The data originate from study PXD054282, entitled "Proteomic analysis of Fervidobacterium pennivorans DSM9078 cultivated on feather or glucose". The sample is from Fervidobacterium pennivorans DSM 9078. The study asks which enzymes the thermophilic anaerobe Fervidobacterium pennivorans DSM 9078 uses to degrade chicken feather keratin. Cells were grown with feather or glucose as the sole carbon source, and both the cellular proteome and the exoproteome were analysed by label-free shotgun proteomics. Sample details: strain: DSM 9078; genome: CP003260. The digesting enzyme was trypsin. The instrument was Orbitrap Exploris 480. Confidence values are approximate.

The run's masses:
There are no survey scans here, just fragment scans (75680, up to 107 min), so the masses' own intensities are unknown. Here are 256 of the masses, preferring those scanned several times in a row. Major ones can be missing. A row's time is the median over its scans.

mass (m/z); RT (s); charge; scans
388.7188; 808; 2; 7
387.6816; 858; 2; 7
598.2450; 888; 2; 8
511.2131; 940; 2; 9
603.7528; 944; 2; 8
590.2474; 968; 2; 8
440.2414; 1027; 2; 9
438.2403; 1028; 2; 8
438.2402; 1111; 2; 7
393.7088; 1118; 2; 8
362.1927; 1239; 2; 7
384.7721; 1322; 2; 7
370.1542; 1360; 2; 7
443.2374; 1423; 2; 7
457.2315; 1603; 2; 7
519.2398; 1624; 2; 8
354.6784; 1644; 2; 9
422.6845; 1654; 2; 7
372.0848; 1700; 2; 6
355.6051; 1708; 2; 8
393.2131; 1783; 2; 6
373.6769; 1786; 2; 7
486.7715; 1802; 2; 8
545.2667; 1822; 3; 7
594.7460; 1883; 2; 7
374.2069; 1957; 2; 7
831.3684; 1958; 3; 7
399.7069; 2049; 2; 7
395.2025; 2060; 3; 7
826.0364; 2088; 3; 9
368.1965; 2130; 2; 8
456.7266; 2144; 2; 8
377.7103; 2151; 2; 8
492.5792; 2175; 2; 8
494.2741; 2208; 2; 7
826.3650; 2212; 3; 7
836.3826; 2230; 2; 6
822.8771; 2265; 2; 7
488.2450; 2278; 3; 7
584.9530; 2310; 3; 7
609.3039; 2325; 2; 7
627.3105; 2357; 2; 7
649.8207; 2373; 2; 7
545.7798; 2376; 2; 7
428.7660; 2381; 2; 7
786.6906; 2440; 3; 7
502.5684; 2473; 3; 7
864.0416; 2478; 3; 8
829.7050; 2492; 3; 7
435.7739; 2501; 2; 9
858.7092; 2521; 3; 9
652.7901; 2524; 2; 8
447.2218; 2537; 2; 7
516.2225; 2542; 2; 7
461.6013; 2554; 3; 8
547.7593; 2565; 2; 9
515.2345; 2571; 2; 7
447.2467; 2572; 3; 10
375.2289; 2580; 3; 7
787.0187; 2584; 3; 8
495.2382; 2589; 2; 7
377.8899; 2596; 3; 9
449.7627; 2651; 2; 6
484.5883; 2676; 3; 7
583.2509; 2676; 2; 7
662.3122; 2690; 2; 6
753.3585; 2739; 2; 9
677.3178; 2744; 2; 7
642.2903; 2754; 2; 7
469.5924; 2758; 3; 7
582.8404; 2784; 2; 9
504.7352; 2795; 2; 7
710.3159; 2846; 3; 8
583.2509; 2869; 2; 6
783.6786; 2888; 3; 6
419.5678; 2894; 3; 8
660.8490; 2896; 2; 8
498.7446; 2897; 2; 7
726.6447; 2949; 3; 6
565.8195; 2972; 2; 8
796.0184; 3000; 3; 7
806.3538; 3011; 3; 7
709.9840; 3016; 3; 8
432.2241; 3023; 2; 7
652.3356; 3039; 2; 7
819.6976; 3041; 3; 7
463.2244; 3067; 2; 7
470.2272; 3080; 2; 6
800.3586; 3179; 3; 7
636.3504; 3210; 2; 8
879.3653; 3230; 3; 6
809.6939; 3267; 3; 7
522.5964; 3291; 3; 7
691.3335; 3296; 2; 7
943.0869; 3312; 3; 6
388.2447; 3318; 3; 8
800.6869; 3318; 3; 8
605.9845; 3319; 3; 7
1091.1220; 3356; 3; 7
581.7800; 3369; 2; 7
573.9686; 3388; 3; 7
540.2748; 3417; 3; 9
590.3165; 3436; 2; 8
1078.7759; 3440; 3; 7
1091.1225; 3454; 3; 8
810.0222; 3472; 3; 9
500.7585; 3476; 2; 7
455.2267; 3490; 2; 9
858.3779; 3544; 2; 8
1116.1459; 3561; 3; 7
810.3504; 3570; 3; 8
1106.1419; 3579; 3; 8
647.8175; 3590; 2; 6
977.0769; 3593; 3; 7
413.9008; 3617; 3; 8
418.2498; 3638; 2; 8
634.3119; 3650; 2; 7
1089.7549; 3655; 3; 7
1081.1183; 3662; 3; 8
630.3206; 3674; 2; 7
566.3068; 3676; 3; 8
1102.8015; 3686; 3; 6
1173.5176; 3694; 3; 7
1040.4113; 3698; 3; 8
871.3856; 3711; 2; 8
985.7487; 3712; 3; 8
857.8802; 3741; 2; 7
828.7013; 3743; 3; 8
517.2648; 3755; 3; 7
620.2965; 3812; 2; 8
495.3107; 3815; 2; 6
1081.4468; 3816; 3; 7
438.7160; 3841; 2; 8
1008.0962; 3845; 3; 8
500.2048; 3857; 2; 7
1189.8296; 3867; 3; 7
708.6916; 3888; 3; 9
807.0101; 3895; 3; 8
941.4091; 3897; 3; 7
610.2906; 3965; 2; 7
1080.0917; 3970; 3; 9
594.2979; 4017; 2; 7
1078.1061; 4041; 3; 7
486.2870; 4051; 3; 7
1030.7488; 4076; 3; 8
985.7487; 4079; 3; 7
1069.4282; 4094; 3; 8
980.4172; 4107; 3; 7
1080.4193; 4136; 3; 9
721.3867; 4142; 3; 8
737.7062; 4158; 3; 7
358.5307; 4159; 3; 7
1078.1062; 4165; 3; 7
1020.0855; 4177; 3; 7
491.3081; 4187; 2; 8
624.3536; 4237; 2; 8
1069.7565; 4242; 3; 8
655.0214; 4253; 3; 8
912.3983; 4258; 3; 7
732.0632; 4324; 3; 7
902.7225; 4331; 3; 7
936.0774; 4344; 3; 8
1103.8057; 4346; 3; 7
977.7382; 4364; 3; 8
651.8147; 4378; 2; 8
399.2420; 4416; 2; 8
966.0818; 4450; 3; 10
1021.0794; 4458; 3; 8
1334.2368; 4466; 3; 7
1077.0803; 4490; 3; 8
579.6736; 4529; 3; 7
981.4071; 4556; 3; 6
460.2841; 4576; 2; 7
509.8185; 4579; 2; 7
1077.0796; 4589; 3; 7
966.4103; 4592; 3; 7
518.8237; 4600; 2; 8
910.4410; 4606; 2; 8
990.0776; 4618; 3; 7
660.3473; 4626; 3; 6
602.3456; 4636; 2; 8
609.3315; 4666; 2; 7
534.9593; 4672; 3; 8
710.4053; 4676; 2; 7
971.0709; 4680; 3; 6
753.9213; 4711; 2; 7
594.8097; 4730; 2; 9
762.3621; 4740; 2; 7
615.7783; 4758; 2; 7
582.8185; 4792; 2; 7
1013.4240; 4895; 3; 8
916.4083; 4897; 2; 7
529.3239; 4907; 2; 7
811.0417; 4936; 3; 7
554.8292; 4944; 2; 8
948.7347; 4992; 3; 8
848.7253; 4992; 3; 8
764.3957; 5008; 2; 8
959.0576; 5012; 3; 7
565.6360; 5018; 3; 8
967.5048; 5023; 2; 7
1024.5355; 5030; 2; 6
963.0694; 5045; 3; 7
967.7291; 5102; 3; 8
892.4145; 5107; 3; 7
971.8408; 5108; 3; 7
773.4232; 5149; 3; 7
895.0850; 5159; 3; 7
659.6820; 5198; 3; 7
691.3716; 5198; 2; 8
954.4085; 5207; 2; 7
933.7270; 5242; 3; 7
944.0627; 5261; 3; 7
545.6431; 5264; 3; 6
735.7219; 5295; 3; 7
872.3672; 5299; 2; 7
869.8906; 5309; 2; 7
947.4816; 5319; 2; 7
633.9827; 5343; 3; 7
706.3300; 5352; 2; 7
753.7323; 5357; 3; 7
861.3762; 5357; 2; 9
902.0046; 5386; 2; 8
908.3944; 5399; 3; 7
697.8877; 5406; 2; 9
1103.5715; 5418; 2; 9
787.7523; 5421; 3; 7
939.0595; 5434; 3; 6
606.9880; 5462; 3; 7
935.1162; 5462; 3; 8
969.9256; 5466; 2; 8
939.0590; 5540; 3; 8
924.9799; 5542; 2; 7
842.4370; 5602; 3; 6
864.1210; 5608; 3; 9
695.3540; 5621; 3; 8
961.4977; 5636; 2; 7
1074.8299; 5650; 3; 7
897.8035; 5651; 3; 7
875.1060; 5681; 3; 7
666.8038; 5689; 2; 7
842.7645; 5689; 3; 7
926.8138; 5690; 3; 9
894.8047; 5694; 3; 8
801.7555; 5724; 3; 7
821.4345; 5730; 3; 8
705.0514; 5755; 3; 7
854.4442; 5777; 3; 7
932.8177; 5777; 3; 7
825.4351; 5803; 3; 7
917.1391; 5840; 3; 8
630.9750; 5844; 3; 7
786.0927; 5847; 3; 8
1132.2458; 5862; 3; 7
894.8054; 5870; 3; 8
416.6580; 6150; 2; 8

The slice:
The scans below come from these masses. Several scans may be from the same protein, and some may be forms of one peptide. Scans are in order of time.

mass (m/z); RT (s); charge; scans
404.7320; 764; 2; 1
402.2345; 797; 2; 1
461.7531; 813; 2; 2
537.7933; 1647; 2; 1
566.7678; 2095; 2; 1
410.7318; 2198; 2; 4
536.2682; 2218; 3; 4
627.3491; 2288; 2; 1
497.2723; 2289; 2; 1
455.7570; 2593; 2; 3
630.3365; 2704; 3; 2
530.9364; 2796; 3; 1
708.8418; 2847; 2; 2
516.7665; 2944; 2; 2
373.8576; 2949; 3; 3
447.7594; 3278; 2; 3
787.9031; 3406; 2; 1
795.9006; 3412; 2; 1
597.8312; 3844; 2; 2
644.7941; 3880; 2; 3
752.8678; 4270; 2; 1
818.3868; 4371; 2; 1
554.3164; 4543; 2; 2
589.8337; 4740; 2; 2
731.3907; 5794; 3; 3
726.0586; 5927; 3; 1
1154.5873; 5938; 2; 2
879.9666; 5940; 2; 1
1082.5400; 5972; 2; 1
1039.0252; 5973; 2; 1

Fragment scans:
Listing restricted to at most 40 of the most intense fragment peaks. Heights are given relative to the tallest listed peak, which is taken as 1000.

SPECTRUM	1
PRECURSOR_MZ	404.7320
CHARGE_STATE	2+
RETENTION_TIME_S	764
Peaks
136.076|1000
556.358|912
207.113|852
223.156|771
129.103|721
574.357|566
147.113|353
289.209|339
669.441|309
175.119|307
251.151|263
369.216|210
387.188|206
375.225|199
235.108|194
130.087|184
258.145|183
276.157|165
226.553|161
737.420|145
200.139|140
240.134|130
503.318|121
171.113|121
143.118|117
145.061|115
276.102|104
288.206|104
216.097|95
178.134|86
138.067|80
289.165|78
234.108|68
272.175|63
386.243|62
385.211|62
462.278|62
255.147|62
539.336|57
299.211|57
Assigned peaks:
ion	m/z
y1 +K	147.113
y2 +E	276.157
y3 +V	375.225
y4 +K	503.318
y5 +A	574.357
y6 +Y	737.420
y6^2	369.216
b2 +AY	235.108
y1-18	129.103
y1-17	130.087
y2-18	258.145
a2	207.113
int AK	200.139
int AKV	299.211
Imm-Y	136.076
Sequence: AYAKVEK
P(correct): 99%
From: Serine-pyruvate aminotransferase/archaeal aspartate aminotransferase (Ferpe_0342, H9UAE0)

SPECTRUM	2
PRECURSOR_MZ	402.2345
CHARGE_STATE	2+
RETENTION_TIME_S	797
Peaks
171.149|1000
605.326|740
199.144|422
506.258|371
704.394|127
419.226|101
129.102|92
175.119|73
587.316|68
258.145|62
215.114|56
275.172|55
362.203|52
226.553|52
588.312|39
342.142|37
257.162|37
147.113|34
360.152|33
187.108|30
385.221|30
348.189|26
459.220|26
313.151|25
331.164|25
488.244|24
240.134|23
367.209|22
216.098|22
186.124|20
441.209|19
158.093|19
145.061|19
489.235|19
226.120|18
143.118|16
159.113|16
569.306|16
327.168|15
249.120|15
Assigned peaks:
ion	m/z
y1 +K	147.113
y2 +Q	275.172
y3 +S	362.203
y4 +G	419.226
y5 +S	506.258
y6 +V	605.326
y7 +V	704.394
b2 +VV	199.144
y1-18	129.102
y2-18	257.162
y2-17	258.145
y5-18	488.244
y5-17	489.235
y6-18	587.316
a2	171.149
int SG	145.061
int VS-28	159.113
int VS	187.108
int SQ	216.098
int VSGS	331.164
int SGSQ	360.152
Sequence: VVVSGSQK
P(correct): 99%
From: Serine-pyruvate aminotransferase/archaeal aspartate aminotransferase (Ferpe_0342, H9UAE0)

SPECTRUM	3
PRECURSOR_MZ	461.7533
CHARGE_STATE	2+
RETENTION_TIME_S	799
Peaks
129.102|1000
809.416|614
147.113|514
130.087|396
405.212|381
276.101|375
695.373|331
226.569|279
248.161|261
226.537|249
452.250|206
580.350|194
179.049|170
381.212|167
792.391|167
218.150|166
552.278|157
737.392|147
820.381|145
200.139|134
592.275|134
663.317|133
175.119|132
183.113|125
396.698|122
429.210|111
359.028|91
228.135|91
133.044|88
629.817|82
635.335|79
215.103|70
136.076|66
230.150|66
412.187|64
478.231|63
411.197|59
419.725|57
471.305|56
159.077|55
Assigned peaks:
ion	m/z
y1 +K	147.113
y2 +A	218.150
y3 +Y	381.212
y4 +A	452.250
y5 +K	580.350
y6 +D	695.373
y7 +N	809.416
y7^2	405.212
b2 +IN	228.135
y1-18	129.102
y1-17	130.087
y7-17	792.391
y7-17^2	396.698
a2	200.139
int NDKA	429.210
int DKAY	478.231
Imm-Y	136.076
Sequence: INDKAYAK
P(correct): 99%
From: Serine-pyruvate aminotransferase/archaeal aspartate aminotransferase (Ferpe_0342, H9UAE0)

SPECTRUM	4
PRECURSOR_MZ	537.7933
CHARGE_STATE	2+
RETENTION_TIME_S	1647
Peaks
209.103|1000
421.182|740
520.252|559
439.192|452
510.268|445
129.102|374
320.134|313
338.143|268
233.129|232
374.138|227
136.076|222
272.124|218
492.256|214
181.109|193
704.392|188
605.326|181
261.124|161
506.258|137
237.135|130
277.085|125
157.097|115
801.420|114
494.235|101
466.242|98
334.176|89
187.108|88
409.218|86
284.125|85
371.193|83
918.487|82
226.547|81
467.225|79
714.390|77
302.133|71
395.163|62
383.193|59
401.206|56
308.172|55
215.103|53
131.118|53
Relative to scan 2, this peptide measures about 271.12 Da heavier. The peaks in common include that scan's y5, y6 and y7.
Assigned peaks:
ion	m/z
y5	506.258
y6 +V	605.326
y7 +V	704.392
y9 +DV	918.487
b2 +GV	157.097
b3 +D	272.124
b4 +V	371.193
a2	129.102
Sequence: GVDVVVSGSQK
P(correct): 99%
From: Serine-pyruvate aminotransferase/archaeal aspartate aminotransferase (Ferpe_0342, H9UAE0)

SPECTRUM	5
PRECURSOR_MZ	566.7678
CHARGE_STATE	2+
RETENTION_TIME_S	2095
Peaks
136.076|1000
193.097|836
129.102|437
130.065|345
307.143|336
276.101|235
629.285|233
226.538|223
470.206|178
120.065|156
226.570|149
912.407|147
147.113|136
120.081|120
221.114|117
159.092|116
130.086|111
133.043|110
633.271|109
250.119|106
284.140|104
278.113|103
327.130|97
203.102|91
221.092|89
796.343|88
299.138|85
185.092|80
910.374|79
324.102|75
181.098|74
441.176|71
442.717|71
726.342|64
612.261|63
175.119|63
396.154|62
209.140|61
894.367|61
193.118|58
Assigned peaks:
ion	m/z
y1 +T	120.065
y2 +T	221.114
b6	629.285
b7 +P	726.342
b8 +W	912.407
y2-18	203.102
b6-17	612.261
Imm-W	159.092
Sequence: KSSPDNPWTT
P(correct): 85%
Other contenders: another sequence or form (15%)
From: Serine-pyruvate aminotransferase/archaeal aspartate aminotransferase (Ferpe_0342, H9UAE0)

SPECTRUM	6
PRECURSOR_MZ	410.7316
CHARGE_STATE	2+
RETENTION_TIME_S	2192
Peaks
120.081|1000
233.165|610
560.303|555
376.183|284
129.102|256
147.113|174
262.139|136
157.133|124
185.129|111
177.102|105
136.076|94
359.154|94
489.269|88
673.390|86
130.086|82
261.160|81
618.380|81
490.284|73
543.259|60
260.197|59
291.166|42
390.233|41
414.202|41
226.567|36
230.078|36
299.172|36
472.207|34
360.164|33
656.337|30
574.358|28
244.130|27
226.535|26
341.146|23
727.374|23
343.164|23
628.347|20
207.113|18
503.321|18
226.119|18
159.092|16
Assigned peaks:
ion	m/z
y1 +K	147.113
y2 +D	262.139
y3 +N	376.183
y4 +I	489.269
y5 +A	560.303
y6 +I	673.390
b2 +FI	261.160
y1-18	129.102
y1-17	130.086
y2-18	244.130
y3-17	359.154
b6-18	656.337
a2	233.165
int IA-28	157.133
int IA	185.129
int ND	230.078
int AIN	299.172
int IND	343.164
Imm-F	120.081
Sequence: FIAINDK
P(correct): 99%
From: Serine-pyruvate aminotransferase/archaeal aspartate aminotransferase (Ferpe_0342, H9UAE0)

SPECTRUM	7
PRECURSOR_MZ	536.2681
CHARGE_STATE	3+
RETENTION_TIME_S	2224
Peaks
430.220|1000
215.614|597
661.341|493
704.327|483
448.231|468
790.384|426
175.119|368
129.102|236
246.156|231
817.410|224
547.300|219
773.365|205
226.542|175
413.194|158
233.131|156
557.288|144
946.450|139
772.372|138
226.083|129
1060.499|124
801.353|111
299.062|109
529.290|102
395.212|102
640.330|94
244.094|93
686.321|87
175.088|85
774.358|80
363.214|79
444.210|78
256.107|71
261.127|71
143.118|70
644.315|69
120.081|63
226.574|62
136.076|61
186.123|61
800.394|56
Assigned peaks:
ion	m/z
y1 +R	175.119
y2 +A	246.156
y3 +W(ox)	448.231
y4 +V	547.300
y5 +N	661.341
y6 +E	790.384
b2 +M(ox)L	261.127
b6	704.327
b7 +I	817.410
b8 +E	946.450
b9 +N	1060.499
y3-18	430.220
y4-18	529.290
y5-17	644.315
y6-18	772.372
y6-17	773.365
b6-64	640.330
b6-18	686.321
a2	233.131
int EN-18	226.083
int EN	244.094
int KEEG	444.210
Sequence: M(ox)LKEEGIENVW(ox)AR
P(correct): 90%
From: Serine-pyruvate aminotransferase/archaeal aspartate aminotransferase (Ferpe_0342, H9UAE0)

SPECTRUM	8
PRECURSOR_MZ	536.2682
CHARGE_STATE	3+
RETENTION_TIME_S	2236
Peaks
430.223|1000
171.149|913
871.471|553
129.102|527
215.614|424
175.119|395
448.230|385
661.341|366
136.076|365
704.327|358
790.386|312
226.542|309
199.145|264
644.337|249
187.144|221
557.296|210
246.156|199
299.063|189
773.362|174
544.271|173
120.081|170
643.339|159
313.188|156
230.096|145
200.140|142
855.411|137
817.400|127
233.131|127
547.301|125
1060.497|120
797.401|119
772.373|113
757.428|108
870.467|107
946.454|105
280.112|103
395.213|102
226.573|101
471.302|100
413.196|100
Same precursor as scan 7 and at about the same time. The peaks in common include scan 7's b8, b9, y1, y2, y3, y4, y5 and y6.
Assigned peaks:
ion	m/z
y1 +R	175.119
y2 +A	246.156
y3 +W(ox)	448.230
y4 +V	547.301
y5 +N	661.341
y6 +E	790.386
b6	704.327
b8 +IE	946.454
b9 +N	1060.497
y3-18	430.223
y6-18	772.373
y6-17	773.362
a2	233.131
Sequence: M(ox)LKEEGIENVW(ox)AR
P(correct): 90%
From: Serine-pyruvate aminotransferase/archaeal aspartate aminotransferase (Ferpe_0342, H9UAE0)

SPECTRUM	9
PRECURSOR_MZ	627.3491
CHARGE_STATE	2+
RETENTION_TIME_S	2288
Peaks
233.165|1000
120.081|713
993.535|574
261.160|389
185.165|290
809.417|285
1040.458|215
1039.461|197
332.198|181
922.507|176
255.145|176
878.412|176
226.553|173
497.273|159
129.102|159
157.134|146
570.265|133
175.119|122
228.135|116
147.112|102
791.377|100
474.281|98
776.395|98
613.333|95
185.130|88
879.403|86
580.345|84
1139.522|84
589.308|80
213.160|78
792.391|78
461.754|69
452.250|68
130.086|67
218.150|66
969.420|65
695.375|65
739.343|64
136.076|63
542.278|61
Compared with scan 3, the neutral mass is about 331.19 Da heavier. The peaks in common include that scan's y1, y2, y4, y5, y6 and y7.
Assigned peaks:
ion	m/z
y1 +K	147.112
y2 +A	218.150
y4 +AY	452.250
y5 +K	580.345
y6 +D	695.375
y7 +N	809.417
y8 +I	922.507
y8^2	461.754
y9 +A	993.535
y9^2	497.273
b2 +FI	261.160
b3 +A	332.198
y1-18	129.102
y1-17	130.086
y7-17	792.391
a2	233.165
int IA-28	157.134
int IA	185.130
int IN	228.135
Imm-F	120.081
Imm-Y	136.076
Sequence: FIAINDKAYAK
P(correct): 99%
From: Serine-pyruvate aminotransferase/archaeal aspartate aminotransferase (Ferpe_0342, H9UAE0)

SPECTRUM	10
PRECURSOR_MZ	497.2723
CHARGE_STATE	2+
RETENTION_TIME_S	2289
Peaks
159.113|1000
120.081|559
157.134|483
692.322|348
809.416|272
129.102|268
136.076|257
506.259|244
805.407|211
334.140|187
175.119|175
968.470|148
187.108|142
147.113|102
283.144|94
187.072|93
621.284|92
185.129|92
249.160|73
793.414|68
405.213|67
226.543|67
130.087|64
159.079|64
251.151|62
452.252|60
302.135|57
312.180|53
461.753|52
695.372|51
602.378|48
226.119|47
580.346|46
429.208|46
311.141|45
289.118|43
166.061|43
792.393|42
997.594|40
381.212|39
Relative to scan 3, the neutral mass is about 71.04 Da heavier. Shared peaks include scan 3's y1, y3, y4, y5, y6, y7 and y7^2.
Assigned peaks:
ion	m/z
y1 +K	147.113
y3 +YA	381.212
y4 +A	452.252
y5 +K	580.346
y6 +D	695.372
y7 +N	809.416
y7^2	405.213
y8^2 +I	461.753
b2 +AI	185.129
y1-18	129.102
y1-17	130.087
y7-17	792.393
a2	157.134
int NDKA	429.208
Imm-Y	136.076
Sequence: AINDKAYAK
P(correct): 99%
From: Serine-pyruvate aminotransferase/archaeal aspartate aminotransferase (Ferpe_0342, H9UAE0)

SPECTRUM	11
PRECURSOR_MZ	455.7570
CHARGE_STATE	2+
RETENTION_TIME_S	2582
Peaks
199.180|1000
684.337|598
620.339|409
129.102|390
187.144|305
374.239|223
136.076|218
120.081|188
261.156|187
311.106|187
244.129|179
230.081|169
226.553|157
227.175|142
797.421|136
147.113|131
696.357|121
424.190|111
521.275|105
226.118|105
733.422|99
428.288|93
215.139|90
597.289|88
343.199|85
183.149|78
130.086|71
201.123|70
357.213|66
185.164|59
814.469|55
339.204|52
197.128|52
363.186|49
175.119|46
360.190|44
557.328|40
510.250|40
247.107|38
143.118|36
Assigned peaks:
ion	m/z
y1 +K	147.113
y2 +N	261.156
y3 +L	374.239
y4 +M(ox)	521.275
y5 +Y	684.337
y6 +I	797.421
b2 +LI	227.175
y1-18	129.102
y1-17	130.086
y2-17	244.129
y3-17	357.213
y5-64	620.339
y6-64	733.422
a2	199.180
int YM(ox)	311.106
int IYM(ox)	424.190
Imm-Y	136.076
Sequence: LIYM(ox)LNK
P(correct): 99%
From: Serine-pyruvate aminotransferase/archaeal aspartate aminotransferase (Ferpe_0342, H9UAE0)

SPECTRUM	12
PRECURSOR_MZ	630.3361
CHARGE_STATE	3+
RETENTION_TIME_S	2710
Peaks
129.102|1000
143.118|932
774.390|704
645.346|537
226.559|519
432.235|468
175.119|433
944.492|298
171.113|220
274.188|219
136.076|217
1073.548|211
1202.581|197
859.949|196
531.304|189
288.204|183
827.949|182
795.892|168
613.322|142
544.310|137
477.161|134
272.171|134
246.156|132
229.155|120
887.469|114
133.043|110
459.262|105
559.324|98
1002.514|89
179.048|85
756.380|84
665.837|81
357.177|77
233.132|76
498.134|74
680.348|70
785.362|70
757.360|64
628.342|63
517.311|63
Assigned peaks:
ion	m/z
y1 +R	175.119
y2 +A	246.156
y3 +W	432.235
y4 +V	531.304
y5 +N	645.346
y6 +E	774.390
y7 +I	887.469
y8 +G	944.492
y9 +E	1073.548
y10 +E	1202.581
y11^2 +K	665.837
y13^2 +M(ox)L	795.892
y14^2 +K	859.949
b2 +AV	171.113
b5 +KM(ox)L	559.324
y6-18	756.380
y6-17	757.360
y14-64^2	827.949
a2	143.118
int IEN	357.177
Sequence: AVKM(ox)LKEEGIENVWAR
P(correct): 99%
From: Serine-pyruvate aminotransferase/archaeal aspartate aminotransferase (Ferpe_0342, H9UAE0)

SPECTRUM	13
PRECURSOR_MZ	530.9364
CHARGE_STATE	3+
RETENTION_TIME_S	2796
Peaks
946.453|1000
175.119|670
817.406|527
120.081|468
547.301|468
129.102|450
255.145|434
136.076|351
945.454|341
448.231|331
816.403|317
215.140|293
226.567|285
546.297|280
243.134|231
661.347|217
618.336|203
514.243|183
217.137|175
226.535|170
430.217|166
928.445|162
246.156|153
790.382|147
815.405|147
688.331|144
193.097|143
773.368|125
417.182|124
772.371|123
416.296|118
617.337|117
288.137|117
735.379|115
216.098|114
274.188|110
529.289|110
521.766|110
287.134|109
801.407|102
Compared with scan 7, the neutral mass is about 16.00 Da lighter. Recurring here: scan 7's y1, y2, y3, y4, y5 and y6. Moved by the same mass: that scan's b6 to 688.331, b7 to 801.407.
Assigned peaks:
ion	m/z
y1 +R	175.119
y2 +A	246.156
y3 +W(ox)	448.231
y4 +V	547.301
y5 +N	661.347
y6 +E	790.382
b6	688.331
b7 +I	801.407
y3-18	430.217
y4-18	529.289
y6-18	772.371
y6-17	773.368
b9-17^2	514.243
a2	217.137
Sequence: MLKEEGIENVW(ox)AR
P(correct): 90%
From: Serine-pyruvate aminotransferase/archaeal aspartate aminotransferase (Ferpe_0342, H9UAE0)

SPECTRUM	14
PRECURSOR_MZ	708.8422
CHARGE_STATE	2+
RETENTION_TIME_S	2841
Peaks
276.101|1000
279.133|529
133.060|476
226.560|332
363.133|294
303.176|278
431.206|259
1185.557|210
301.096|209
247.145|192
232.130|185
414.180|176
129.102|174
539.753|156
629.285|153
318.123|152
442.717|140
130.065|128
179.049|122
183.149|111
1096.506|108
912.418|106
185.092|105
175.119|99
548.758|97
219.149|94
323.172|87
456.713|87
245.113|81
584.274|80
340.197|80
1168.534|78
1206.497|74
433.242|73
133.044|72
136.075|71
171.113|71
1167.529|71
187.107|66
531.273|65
Assigned peaks:
ion	m/z
y1 +N	133.060
y2 +V	232.130
b6	629.285
b8 +PW	912.418
b8^2	456.713
b11 +TTA	1185.557
b10-18	1096.506
b10-18^2	548.758
b11-18	1167.529
b11-17	1168.534
b11-18^2	584.274
Sequence: KSSPDNPWTTAVN
P(correct): 85%
Other contenders: another sequence or form (15%)
From: Serine-pyruvate aminotransferase/archaeal aspartate aminotransferase (Ferpe_0342, H9UAE0)

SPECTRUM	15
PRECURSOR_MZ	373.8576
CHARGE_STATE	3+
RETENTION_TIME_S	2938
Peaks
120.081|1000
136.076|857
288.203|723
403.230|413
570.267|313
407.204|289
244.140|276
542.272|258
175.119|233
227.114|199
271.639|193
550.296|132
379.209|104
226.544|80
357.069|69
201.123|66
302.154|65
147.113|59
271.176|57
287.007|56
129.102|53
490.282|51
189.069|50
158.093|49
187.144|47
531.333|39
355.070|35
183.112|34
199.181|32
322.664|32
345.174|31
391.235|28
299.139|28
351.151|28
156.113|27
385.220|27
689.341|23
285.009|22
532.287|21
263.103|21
Assigned peaks:
ion	m/z
y1 +R	175.119
y2 +L	288.203
y3 +D	403.230
y4 +F	550.296
b2 +SR	244.140
b3 +Y	407.204
b4 +Y	570.267
y1-17	158.093
y2-17	271.176
y3-18	385.220
y4-18	532.287
b2-17	227.114
a3	379.209
a4	542.272
int FD	263.103
Imm-F	120.081
Imm-Y	136.076
Sequence: SRYYFDLR
P(correct): 99%
From: Serine-pyruvate aminotransferase/archaeal aspartate aminotransferase (Ferpe_0342, H9UAE0)

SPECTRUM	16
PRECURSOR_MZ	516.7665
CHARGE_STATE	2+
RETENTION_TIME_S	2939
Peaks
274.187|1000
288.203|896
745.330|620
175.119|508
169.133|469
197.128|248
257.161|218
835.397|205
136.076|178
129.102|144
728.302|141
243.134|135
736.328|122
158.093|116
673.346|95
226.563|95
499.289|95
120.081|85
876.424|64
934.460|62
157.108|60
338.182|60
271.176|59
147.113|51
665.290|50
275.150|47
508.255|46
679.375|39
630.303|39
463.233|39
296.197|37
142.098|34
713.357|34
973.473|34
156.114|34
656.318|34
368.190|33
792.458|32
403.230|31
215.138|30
Compared with scan 15, this peptide measures about 87.03 Da lighter. Shared peaks include that scan's y1, y2 and y3.
Assigned peaks:
ion	m/z
y1 +R	175.119
y2 +L	288.203
y3 +D	403.230
y5 +YF	713.357
y6 +Y	876.424
b4	630.303
b5 +D	745.330
y1-18	157.108
y1-17	158.093
y2-17	271.176
b5-17	728.302
prec-17^2	508.255
Imm-F	120.081
Imm-Y	136.076
Sequence: RYYFDLR
P(correct): 99%
From: Serine-pyruvate aminotransferase/archaeal aspartate aminotransferase (Ferpe_0342, H9UAE0)

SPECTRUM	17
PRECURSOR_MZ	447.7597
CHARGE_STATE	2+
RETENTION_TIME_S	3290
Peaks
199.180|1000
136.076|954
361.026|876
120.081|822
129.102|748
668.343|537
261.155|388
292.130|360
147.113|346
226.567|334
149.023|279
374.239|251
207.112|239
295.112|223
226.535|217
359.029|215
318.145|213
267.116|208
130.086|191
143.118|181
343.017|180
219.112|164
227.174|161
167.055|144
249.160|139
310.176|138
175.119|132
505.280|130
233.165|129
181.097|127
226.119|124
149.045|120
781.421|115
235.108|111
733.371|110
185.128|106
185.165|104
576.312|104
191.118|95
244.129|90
Compared with scan 11, this peptide measures about 15.99 Da lighter. The peaks in common include scan 11's b2, y1, y2 and y3. Shifted by that mass: that scan's y4 to 505.280, y5 to 668.343, y6 to 781.421.
Assigned peaks:
ion	m/z
y1 +K	147.113
y2 +N	261.155
y3 +L	374.239
y4 +M	505.280
y5 +Y	668.343
y6 +I	781.421
b2 +LI	227.174
y1-18	129.102
y1-17	130.086
y2-17	244.129
a2	199.180
Imm-Y	136.076
Sequence: LIYMLNK
P(correct): 99%
From: Serine-pyruvate aminotransferase/archaeal aspartate aminotransferase (Ferpe_0342, H9UAE0)

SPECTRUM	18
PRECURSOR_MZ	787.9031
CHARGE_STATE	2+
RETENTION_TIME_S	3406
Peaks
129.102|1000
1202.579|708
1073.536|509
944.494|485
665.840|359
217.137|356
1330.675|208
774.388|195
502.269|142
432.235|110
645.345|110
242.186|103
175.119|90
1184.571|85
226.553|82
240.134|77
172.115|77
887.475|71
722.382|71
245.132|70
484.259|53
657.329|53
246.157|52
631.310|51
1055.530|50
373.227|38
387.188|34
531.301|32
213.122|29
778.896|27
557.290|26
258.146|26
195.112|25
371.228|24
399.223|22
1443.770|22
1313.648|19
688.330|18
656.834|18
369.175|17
Relative to scan 13, this peptide measures about 16.00 Da lighter. Recurring here: that scan's b6, y1 and y2. Shifted by that mass: that scan's y3 to 432.235, y4 to 531.301, y5 to 645.345, y6 to 774.388.
Assigned peaks:
ion	m/z
y1 +R	175.119
y2 +A	246.157
y3 +W	432.235
y4 +V	531.301
y5 +N	645.345
y6 +E	774.388
y7 +I	887.475
y8 +G	944.494
y9 +E	1073.536
y10 +E	1202.579
y11 +K	1330.675
y11^2	665.840
y12 +L	1443.770
y12^2	722.382
b2 +ML	245.132
b3 +K	373.227
b4 +E	502.269
b5 +E	631.310
b6 +G	688.330
y9-18	1055.530
y10-18	1184.571
y11-17	1313.648
y11-18^2	656.834
y11-17^2	657.329
b4-18	484.259
a2	217.137
prec-18^2	778.896
int KE-18	240.134
int LK	242.186
int KE	258.146
int KEE-18	369.175
int LKE	371.228
int KEE	387.188
Sequence: MLKEEGIENVWAR
P(correct): 99%
From: Serine-pyruvate aminotransferase/archaeal aspartate aminotransferase (Ferpe_0342, H9UAE0)

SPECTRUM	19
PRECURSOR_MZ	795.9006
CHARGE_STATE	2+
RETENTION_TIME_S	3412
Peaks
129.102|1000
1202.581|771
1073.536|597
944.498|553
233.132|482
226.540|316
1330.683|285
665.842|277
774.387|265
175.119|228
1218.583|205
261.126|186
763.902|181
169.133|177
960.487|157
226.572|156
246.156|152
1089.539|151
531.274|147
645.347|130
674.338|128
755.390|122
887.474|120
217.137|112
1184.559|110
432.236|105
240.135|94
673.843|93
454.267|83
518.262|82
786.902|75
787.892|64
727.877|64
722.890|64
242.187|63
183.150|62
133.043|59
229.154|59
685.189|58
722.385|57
Compared with scan 7, this peptide measures about 16.00 Da lighter. Shared peaks include scan 7's b2, y1 and y2. Moved by the same mass: scan 7's y3 to 432.236, y5 to 645.347, y6 to 774.387.
Assigned peaks:
ion	m/z
y1 +R	175.119
y2 +A	246.156
y3 +W	432.236
y5 +NV	645.347
y6 +E	774.387
y7 +I	887.474
y8 +G	944.498
y9 +E	1073.536
y10 +E	1202.581
y11 +K	1330.683
y11^2	665.842
y12^2 +L	722.385
b2 +M(ox)L	261.126
b4 +KE	518.262
y10-18	1184.559
b4-64	454.267
a2	233.132
prec-64^2	763.902
prec-18^2	786.902
int LK	242.187
y12^2 isotope	722.890
Sequence: M(ox)LKEEGIENVWAR
P(correct): 99%
From: Serine-pyruvate aminotransferase/archaeal aspartate aminotransferase (Ferpe_0342, H9UAE0)

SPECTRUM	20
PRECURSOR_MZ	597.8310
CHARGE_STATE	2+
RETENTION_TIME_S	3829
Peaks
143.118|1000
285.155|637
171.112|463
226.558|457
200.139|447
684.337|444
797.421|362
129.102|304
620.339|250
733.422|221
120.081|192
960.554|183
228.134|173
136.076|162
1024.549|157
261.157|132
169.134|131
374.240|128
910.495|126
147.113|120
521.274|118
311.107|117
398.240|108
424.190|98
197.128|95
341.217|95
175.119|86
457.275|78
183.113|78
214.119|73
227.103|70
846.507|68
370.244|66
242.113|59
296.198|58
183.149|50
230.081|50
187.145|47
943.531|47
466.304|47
Relative to scan 11, this peptide measures about 284.15 Da heavier. The peaks in common include scan 11's y1, y2, y3, y4, y5 and y6.
Assigned peaks:
ion	m/z
y1 +K	147.113
y2 +N	261.157
y3 +L	374.240
y4 +M(ox)	521.274
y5 +Y	684.337
y6 +I	797.421
y8 +NL	1024.549
b2 +AV	171.112
b3 +N	285.155
b4 +L	398.240
y1-18	129.102
y4-64	457.275
y5-64	620.339
y6-64	733.422
y7-64	846.507
y8-64	960.554
a2	143.118
a4	370.244
int NL-28	200.139
int VN	214.119
int NL	228.134
int YM(ox)	311.107
int NLI	341.217
int IYM(ox)	424.190
Imm-Y	136.076
Sequence: AVNLIYM(ox)LNK
P(correct): 99%
From: Serine-pyruvate aminotransferase/archaeal aspartate aminotransferase (Ferpe_0342, H9UAE0)

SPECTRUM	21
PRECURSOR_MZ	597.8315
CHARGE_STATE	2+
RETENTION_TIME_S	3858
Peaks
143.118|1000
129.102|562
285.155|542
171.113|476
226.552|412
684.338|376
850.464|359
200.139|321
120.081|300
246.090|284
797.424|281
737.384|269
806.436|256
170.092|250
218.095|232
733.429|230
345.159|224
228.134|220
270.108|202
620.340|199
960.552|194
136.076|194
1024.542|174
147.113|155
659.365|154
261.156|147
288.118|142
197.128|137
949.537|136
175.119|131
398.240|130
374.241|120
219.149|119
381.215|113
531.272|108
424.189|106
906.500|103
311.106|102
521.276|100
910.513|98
Same precursor as scan 20 and at about the same time. Recurring here: scan 20's b4, y1, y2, y3, y4, y5, y6 and y8.
Assigned peaks:
ion	m/z
y1 +K	147.113
y2 +N	261.156
y3 +L	374.241
y4 +M(ox)	521.276
y5 +Y	684.338
y6 +I	797.424
y7 +L	910.513
y8 +N	1024.542
b2 +AV	171.113
b3 +N	285.155
b4 +L	398.240
y1-18	129.102
y5-64	620.340
y6-64	733.429
y8-64	960.552
b4-17	381.215
a2	143.118
int NL-28	200.139
int NL	228.134
int YM(ox)	311.106
int IYM(ox)	424.189
Imm-Y	136.076
Sequence: AVNLIYM(ox)LNK
P(correct): 99%
From: Serine-pyruvate aminotransferase/archaeal aspartate aminotransferase (Ferpe_0342, H9UAE0)

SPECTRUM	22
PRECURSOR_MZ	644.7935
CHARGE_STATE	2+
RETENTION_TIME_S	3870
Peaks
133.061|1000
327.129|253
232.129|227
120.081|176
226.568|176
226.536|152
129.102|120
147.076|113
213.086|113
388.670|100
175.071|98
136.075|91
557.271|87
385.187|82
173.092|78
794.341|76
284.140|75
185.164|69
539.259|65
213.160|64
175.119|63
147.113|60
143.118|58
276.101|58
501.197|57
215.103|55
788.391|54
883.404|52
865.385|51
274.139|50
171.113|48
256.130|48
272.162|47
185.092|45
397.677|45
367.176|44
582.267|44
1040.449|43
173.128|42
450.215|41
Relative to scan 14, this peptide measures about 128.10 Da lighter. Shared peaks include that scan's y1 and y2. Moved by the same mass: that scan's b6 to 501.197 (b5 here).
Assigned peaks:
ion	m/z
y1 +N	133.061
y2 +V	232.129
y7	788.391
b2 +SS	175.071
b5 +PDN	501.197
y2-17	215.103
a2	147.076
int TTA-18	256.130
int TAV	272.162
int TTA	274.139
int PDN	327.129
int PWT-18	367.176
int PWT	385.187
int PWTTA	557.271
Sequence: SSPDNPWTTAVN
P(correct): 75%
Other contenders: another sequence or form (25%)
From: Serine-pyruvate aminotransferase/archaeal aspartate aminotransferase (Ferpe_0342, H9UAE0), if the peptide is right

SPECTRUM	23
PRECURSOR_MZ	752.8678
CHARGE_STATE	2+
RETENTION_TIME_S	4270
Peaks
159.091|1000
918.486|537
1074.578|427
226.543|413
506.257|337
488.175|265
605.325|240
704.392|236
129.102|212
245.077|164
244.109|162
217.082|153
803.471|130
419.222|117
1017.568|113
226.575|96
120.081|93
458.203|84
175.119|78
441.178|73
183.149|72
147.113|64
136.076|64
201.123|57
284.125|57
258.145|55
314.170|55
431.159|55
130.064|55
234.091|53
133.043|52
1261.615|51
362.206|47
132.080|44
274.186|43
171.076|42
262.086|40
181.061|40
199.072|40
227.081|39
Compared with scan 4, the neutral mass is about 430.15 Da heavier. Recurring here: scan 4's y5, y6, y7 and y9.
Assigned peaks:
ion	m/z
y1 +K	147.113
y3 +SQ	362.206
y4 +G	419.222
y5 +S	506.257
y6 +V	605.325
y7 +V	704.392
y8 +V	803.471
y9 +D	918.486
y10 +V	1017.568
y11 +G	1074.578
b2 +DE	245.077
b3 +W	431.159
b4 +G	488.175
y1-18	129.102
y2-17	258.145
a2	217.082
int WG	244.109
int VDV	314.170
int WGVD	458.203
Imm-W	159.091
Sequence: DEWGVDVVVSGSQK
P(correct): 99%
From: Serine-pyruvate aminotransferase/archaeal aspartate aminotransferase (Ferpe_0342, H9UAE0)

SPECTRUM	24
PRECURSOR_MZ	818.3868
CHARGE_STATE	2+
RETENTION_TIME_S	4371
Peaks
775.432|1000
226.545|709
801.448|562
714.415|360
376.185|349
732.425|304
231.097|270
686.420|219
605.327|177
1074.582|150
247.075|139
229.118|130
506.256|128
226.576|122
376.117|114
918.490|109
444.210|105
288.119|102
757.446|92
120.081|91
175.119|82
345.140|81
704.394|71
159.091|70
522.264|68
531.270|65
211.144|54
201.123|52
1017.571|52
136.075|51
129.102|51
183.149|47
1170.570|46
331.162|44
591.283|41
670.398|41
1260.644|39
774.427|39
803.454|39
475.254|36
Relative to scan 23, the neutral mass is about 131.04 Da heavier. The peaks in common include scan 23's y5, y6, y7, y8, y9, y10 and y11. Moved by the same mass: scan 23's b2 to 376.117 (b3 here).
Assigned peaks:
ion	m/z
y5	506.256
y6 +V	605.327
y7 +V	704.394
y8 +V	803.454
y9 +D	918.490
y10 +V	1017.571
y11 +G	1074.582
y12 +W	1260.644
b2 +MD	247.075
b3 +E	376.117
y1-18	129.102
Imm-W	159.091
Sequence: MDEWGVDVVVSGSQK
P(correct): 99%
From: Serine-pyruvate aminotransferase/archaeal aspartate aminotransferase (Ferpe_0342, H9UAE0)

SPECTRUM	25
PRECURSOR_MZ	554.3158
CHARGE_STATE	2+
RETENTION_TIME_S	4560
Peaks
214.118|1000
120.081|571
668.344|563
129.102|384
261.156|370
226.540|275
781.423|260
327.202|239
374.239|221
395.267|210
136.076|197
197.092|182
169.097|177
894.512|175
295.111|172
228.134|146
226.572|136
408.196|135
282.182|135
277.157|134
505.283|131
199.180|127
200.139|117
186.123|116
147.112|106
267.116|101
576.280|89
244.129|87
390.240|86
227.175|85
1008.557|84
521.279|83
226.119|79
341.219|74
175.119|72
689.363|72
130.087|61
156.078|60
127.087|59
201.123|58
Compared with scan 17, this peptide measures about 213.11 Da heavier. Recurring here: that scan's y1, y2, y3, y4, y5 and y6.
Assigned peaks:
ion	m/z
y1 +K	147.112
y2 +N	261.156
y3 +L	374.239
y4 +M	505.283
y5 +Y	668.344
y6 +I	781.423
y7 +L	894.512
y8 +N	1008.557
b2 +VN	214.118
b3 +L	327.202
y1-18	129.102
y1-17	130.087
y2-17	244.129
b2-17	197.092
a2	186.123
int LI-28	199.180
int NL-28	200.139
int LI	227.175
int NL	228.134
int YM-28	267.116
int IY	277.157
int YM	295.111
int NLI	341.219
int LIY	390.240
int IYM	408.196
int LIYM	521.279
Imm-Y	136.076
Sequence: VNLIYMLNK
P(correct): 99%
From: Serine-pyruvate aminotransferase/archaeal aspartate aminotransferase (Ferpe_0342, H9UAE0)

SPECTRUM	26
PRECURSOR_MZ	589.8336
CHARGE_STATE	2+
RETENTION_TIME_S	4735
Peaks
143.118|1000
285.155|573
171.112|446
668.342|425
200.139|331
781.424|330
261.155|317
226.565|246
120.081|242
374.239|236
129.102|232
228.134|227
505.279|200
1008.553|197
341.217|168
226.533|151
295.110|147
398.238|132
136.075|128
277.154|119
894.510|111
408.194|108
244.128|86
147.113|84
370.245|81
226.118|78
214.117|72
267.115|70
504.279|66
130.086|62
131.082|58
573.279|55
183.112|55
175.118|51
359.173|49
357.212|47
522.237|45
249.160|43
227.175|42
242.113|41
Compared with scan 20, the neutral mass is about 15.99 Da lighter. Shared peaks include scan 20's b2, b3, b4, y1, y2 and y3. Shifted by that mass: that scan's y4 to 505.279, y5 to 668.342, y6 to 781.424, y8 to 1008.553.
Assigned peaks:
ion	m/z
y1 +K	147.113
y2 +N	261.155
y3 +L	374.239
y4 +M	505.279
y5 +Y	668.342
y6 +I	781.424
y7 +L	894.510
y8 +N	1008.553
b2 +AV	171.112
b3 +N	285.155
b4 +L	398.238
y1-18	129.102
y1-17	130.086
y2-17	244.128
y3-17	357.212
a2	143.118
a4	370.245
int NL-28	200.139
int VN	214.117
int LI	227.175
int NL	228.134
int IY-28	249.160
int YM-28	267.115
int IY	277.154
int YM	295.110
int NLI	341.217
int MLN	359.173
int IYM	408.194
int NLIY	504.279
int YMLN	522.237
Imm-Y	136.075
Sequence: AVNLIYMLNK
P(correct): 99%
From: Serine-pyruvate aminotransferase/archaeal aspartate aminotransferase (Ferpe_0342, H9UAE0)

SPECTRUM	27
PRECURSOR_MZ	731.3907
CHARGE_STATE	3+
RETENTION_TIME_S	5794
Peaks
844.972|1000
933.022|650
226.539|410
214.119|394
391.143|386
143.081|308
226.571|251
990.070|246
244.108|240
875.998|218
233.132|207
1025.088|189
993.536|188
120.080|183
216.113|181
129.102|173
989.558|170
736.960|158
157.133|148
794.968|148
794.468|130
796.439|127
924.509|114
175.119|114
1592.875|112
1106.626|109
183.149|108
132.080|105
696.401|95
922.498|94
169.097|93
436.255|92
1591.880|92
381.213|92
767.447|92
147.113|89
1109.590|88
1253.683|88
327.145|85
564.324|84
Compared with scan 9, this peptide measures about 938.47 Da heavier. Shared peaks include scan 9's y1, y8 and y9.
Assigned peaks:
ion	m/z
y1 +K	147.113
y3 +YA	381.213
y8	922.498
y9 +A	993.536
y10 +I	1106.626
y11 +F	1253.683
y15	1591.880
y15^2	796.439
y16^2 +P	844.972
b2 +GW	244.108
b3 +M(ox)	391.143
y1-18	129.102
b3-64	327.145
a2	216.113
int PPGLA	436.255
Imm-F	120.080
y15 isotope	1592.875
Sequence: GWM(ox)LPPGLAFIAINDKAYAK
P(correct): 99%
From: Serine-pyruvate aminotransferase/archaeal aspartate aminotransferase (Ferpe_0342, H9UAE0)

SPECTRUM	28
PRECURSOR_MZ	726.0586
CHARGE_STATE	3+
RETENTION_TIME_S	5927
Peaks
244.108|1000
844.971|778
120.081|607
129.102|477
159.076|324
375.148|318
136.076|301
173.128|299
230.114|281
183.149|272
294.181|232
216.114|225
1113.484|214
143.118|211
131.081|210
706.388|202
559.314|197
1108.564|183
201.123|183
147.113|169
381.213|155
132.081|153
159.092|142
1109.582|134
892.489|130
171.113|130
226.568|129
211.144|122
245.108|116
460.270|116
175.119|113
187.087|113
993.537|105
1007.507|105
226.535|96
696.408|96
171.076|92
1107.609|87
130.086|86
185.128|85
Against scan 27, this peptide measures about 16.00 Da lighter. Shared peaks include scan 27's b2, y1, y3, y9 and y16^2. Moved by the same mass: scan 27's b3 to 375.148.
Assigned peaks:
ion	m/z
y1 +K	147.113
y3 +YA	381.213
y9	993.537
y16^2	844.971
b2 +GW	244.108
b3 +M	375.148
y1-18	129.102
y1-17	130.086
y2-17	201.123
a2	216.114
int GL-28	143.118
int GL	171.113
int LP-28	183.149
int LA	185.128
int LP	211.144
Imm-F	120.081
Imm-Y	136.076
Imm-W	159.092
Sequence: GWMLPPGLAFIAINDKAYAK
P(correct): 90%
From: Serine-pyruvate aminotransferase/archaeal aspartate aminotransferase (Ferpe_0342, H9UAE0)

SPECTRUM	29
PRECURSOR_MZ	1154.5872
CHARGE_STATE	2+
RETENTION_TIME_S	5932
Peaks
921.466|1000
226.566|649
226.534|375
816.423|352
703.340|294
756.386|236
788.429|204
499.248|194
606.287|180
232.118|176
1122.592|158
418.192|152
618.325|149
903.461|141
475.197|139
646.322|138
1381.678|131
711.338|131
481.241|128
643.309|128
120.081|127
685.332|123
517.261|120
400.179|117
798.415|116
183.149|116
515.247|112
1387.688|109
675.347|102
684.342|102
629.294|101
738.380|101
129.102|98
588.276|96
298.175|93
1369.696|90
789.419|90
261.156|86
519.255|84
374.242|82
Compared with scan 21, the neutral mass is about 1113.51 Da heavier. Shared peaks include that scan's y2, y3 and y5.
Assigned peaks:
ion	m/z
y2 +NK	261.156
y3 +L	374.242
y5 +YM(ox)	684.342
b5	515.247
b6 +N	629.294
b14^2	756.386
y1-18	129.102
prec-64^2	1122.592
Sequence: KSSPDNPWTTAVNLIYM(ox)LNK
P(correct): 90%
From: Serine-pyruvate aminotransferase/archaeal aspartate aminotransferase (Ferpe_0342, H9UAE0)

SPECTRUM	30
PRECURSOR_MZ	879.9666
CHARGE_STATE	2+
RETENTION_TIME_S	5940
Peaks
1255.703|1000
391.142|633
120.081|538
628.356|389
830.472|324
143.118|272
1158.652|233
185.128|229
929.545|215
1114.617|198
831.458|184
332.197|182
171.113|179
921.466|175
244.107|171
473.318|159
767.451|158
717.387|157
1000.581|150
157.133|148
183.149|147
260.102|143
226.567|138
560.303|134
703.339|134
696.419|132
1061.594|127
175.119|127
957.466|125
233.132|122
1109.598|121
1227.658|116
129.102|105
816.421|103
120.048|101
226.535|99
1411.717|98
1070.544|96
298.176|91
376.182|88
Against scan 27, the neutral mass is about 433.23 Da lighter. Recurring here: scan 27's b2 and b3. Moved by the same mass, divided by the ion's charge: scan 27's y9 to 560.303 (y5 here), y15 to 1158.652 (y11 here), y16^2 to 628.356 (y12^2 here).
Assigned peaks:
ion	m/z
y3 +NDK	376.182
y5 +AI	560.303
y10	1061.594
y11 +P	1158.652
y12 +P	1255.703
y12^2	628.356
b2 +GW	244.107
b3 +M(ox)	391.142
y1-18	129.102
b9-18	921.466
int GL-28	143.118
int LA-28	157.133
int GL	171.113
int LA	185.128
int LAF	332.197
Imm-F	120.081
Sequence: GWM(ox)LPPGLAFIAINDK
P(correct): 90%
From: Serine-pyruvate aminotransferase/archaeal aspartate aminotransferase (Ferpe_0342, H9UAE0)

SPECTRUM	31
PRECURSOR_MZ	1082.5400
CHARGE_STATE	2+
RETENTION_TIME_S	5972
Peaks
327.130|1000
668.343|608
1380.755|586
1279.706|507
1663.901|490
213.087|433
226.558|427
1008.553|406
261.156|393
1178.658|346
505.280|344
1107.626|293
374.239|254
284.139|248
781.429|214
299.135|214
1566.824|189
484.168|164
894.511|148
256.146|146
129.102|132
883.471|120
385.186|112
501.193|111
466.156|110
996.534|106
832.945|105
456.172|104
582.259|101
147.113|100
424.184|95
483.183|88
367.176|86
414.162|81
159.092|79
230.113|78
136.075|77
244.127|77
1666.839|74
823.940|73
Relative to scan 26, this peptide measures about 985.41 Da heavier. Shared peaks include that scan's y1, y2, y3, y4, y5, y6, y7 and y8.
Assigned peaks:
ion	m/z
y1 +K	147.113
y2 +N	261.156
y3 +L	374.239
y4 +M	505.280
y5 +Y	668.343
y6 +I	781.429
y7 +L	894.511
y8 +N	1008.553
y9 +V	1107.626
y10 +A	1178.658
y11 +T	1279.706
y12 +T	1380.755
y13 +W	1566.824
b5	501.193
y1-18	129.102
y14-17^2	823.940
b5-18	483.183
b5-17	484.168
a3	244.127
int PD	213.087
int PW-28	256.146
int PW	284.139
int PDN	327.130
int PWT-18	367.176
int PWT	385.186
int SPDN	414.162
int PDNP	424.184
Imm-Y	136.075
Imm-W	159.092
Sequence: SSPDNPWTTAVNLIYMLNK
P(correct): 99%
From: Serine-pyruvate aminotransferase/archaeal aspartate aminotransferase (Ferpe_0342, H9UAE0)

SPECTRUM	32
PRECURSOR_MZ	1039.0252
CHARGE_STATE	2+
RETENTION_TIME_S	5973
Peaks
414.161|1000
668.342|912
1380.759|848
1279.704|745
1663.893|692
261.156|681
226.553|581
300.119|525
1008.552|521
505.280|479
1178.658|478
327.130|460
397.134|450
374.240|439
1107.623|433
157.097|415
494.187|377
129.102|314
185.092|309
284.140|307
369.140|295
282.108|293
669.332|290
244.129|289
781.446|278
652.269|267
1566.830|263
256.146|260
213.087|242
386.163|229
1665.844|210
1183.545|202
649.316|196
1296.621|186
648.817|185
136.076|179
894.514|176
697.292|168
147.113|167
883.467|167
Against scan 31, this peptide measures about 87.03 Da lighter. Shared peaks include scan 31's y5, y7, y8, y9, y10, y11, y12 and y13. Moved by the same mass: scan 31's b5 to 414.161 (b4 here).
Assigned peaks:
ion	m/z
y1 +K	147.113
y2 +N	261.156
y3 +L	374.240
y4 +M	505.280
y5 +Y	668.342
y7 +LI	894.514
y8 +N	1008.552
y9 +V	1107.623
y10 +A	1178.658
y11 +T	1279.704
y12 +T	1380.759
y13 +W	1566.830
y14 +P	1663.893
b2 +SP	185.092
b3 +D	300.119
b4 +N	414.161
b6 +PW	697.292
b11	1183.545
b12 +L	1296.621
y1-18	129.102
y2-17	244.129
b3-18	282.108
b4-17	397.134
b5-17	494.187
a2	157.097
int PD	213.087
int PW-28	256.146
int PW	284.140
int PDN	327.130
Imm-Y	136.076
Sequence: SPDNPWTTAVNLIYMLNK
P(correct): 99%
From: Serine-pyruvate aminotransferase/archaeal aspartate aminotransferase (Ferpe_0342, H9UAE0)

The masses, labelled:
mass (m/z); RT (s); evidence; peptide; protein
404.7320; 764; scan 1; AYAKVEK; Serine-pyruvate aminotransferase/archaeal aspartate aminotransferase (H9UAE0)
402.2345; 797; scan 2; VVVSGSQK; Serine-pyruvate aminotransferase/archaeal aspartate aminotransferase (H9UAE0)
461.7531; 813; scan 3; INDKAYAK; Serine-pyruvate aminotransferase/archaeal aspartate aminotransferase (H9UAE0)
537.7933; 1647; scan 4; GVDVVVSGSQK; Serine-pyruvate aminotransferase/archaeal aspartate aminotransferase (H9UAE0)
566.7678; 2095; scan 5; KSSPDNPWTT; Serine-pyruvate aminotransferase/archaeal aspartate aminotransferase (H9UAE0)
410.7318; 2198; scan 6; FIAINDK; Serine-pyruvate aminotransferase/archaeal aspartate aminotransferase (H9UAE0)
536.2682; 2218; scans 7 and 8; M(ox)LKEEGIENVW(ox)AR; Serine-pyruvate aminotransferase/archaeal aspartate aminotransferase (H9UAE0)
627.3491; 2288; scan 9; FIAINDKAYAK; Serine-pyruvate aminotransferase/archaeal aspartate aminotransferase (H9UAE0)
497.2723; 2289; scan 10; AINDKAYAK; Serine-pyruvate aminotransferase/archaeal aspartate aminotransferase (H9UAE0)
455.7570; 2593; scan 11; LIYM(ox)LNK; Serine-pyruvate aminotransferase/archaeal aspartate aminotransferase (H9UAE0)
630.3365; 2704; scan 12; AVKM(ox)LKEEGIENVWAR; Serine-pyruvate aminotransferase/archaeal aspartate aminotransferase (H9UAE0)
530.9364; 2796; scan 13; MLKEEGIENVW(ox)AR; Serine-pyruvate aminotransferase/archaeal aspartate aminotransferase (H9UAE0)
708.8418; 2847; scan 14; KSSPDNPWTTAVN; Serine-pyruvate aminotransferase/archaeal aspartate aminotransferase (H9UAE0)
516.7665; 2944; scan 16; RYYFDLR; Serine-pyruvate aminotransferase/archaeal aspartate aminotransferase (H9UAE0)
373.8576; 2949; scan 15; SRYYFDLR; Serine-pyruvate aminotransferase/archaeal aspartate aminotransferase (H9UAE0)
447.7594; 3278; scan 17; LIYMLNK; Serine-pyruvate aminotransferase/archaeal aspartate aminotransferase (H9UAE0)
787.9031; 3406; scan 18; MLKEEGIENVWAR; Serine-pyruvate aminotransferase/archaeal aspartate aminotransferase (H9UAE0)
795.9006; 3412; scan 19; M(ox)LKEEGIENVWAR; Serine-pyruvate aminotransferase/archaeal aspartate aminotransferase (H9UAE0)
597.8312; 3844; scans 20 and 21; AVNLIYM(ox)LNK; Serine-pyruvate aminotransferase/archaeal aspartate aminotransferase (H9UAE0)
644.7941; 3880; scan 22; SSPDNPWTTAVN (uncertain); Serine-pyruvate aminotransferase/archaeal aspartate aminotransferase (H9UAE0), if the peptide is right
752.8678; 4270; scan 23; DEWGVDVVVSGSQK; Serine-pyruvate aminotransferase/archaeal aspartate aminotransferase (H9UAE0)
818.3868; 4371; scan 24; MDEWGVDVVVSGSQK; Serine-pyruvate aminotransferase/archaeal aspartate aminotransferase (H9UAE0)
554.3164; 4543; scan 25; VNLIYMLNK; Serine-pyruvate aminotransferase/archaeal aspartate aminotransferase (H9UAE0)
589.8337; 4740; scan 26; AVNLIYMLNK; Serine-pyruvate aminotransferase/archaeal aspartate aminotransferase (H9UAE0)
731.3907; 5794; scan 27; GWM(ox)LPPGLAFIAINDKAYAK; Serine-pyruvate aminotransferase/archaeal aspartate aminotransferase (H9UAE0)
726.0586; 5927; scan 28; GWMLPPGLAFIAINDKAYAK; Serine-pyruvate aminotransferase/archaeal aspartate aminotransferase (H9UAE0)
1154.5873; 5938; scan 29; KSSPDNPWTTAVNLIYM(ox)LNK; Serine-pyruvate aminotransferase/archaeal aspartate aminotransferase (H9UAE0)
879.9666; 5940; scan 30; GWM(ox)LPPGLAFIAINDK; Serine-pyruvate aminotransferase/archaeal aspartate aminotransferase (H9UAE0)
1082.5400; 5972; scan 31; SSPDNPWTTAVNLIYMLNK; Serine-pyruvate aminotransferase/archaeal aspartate aminotransferase (H9UAE0)
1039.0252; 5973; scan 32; SPDNPWTTAVNLIYMLNK; Serine-pyruvate aminotransferase/archaeal aspartate aminotransferase (H9UAE0)

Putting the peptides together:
- Scans 1, 2, 3, 4, 5, 6, 7, 8, 9, 10, 11, 12, 13, 14, 15, 16, 17, 18, 19, 20, 21, 23, 24, 25, 26, 27, 28, 29, 30, 31 and 32: 23 peptides of Serine-pyruvate aminotransferase/archaeal aspartate aminotransferase (Ferpe_0342, H9UAE0). These scans cover residues 177-214, 218-225 and 229-264 of its 380 residues. Scan 22 may belong here too.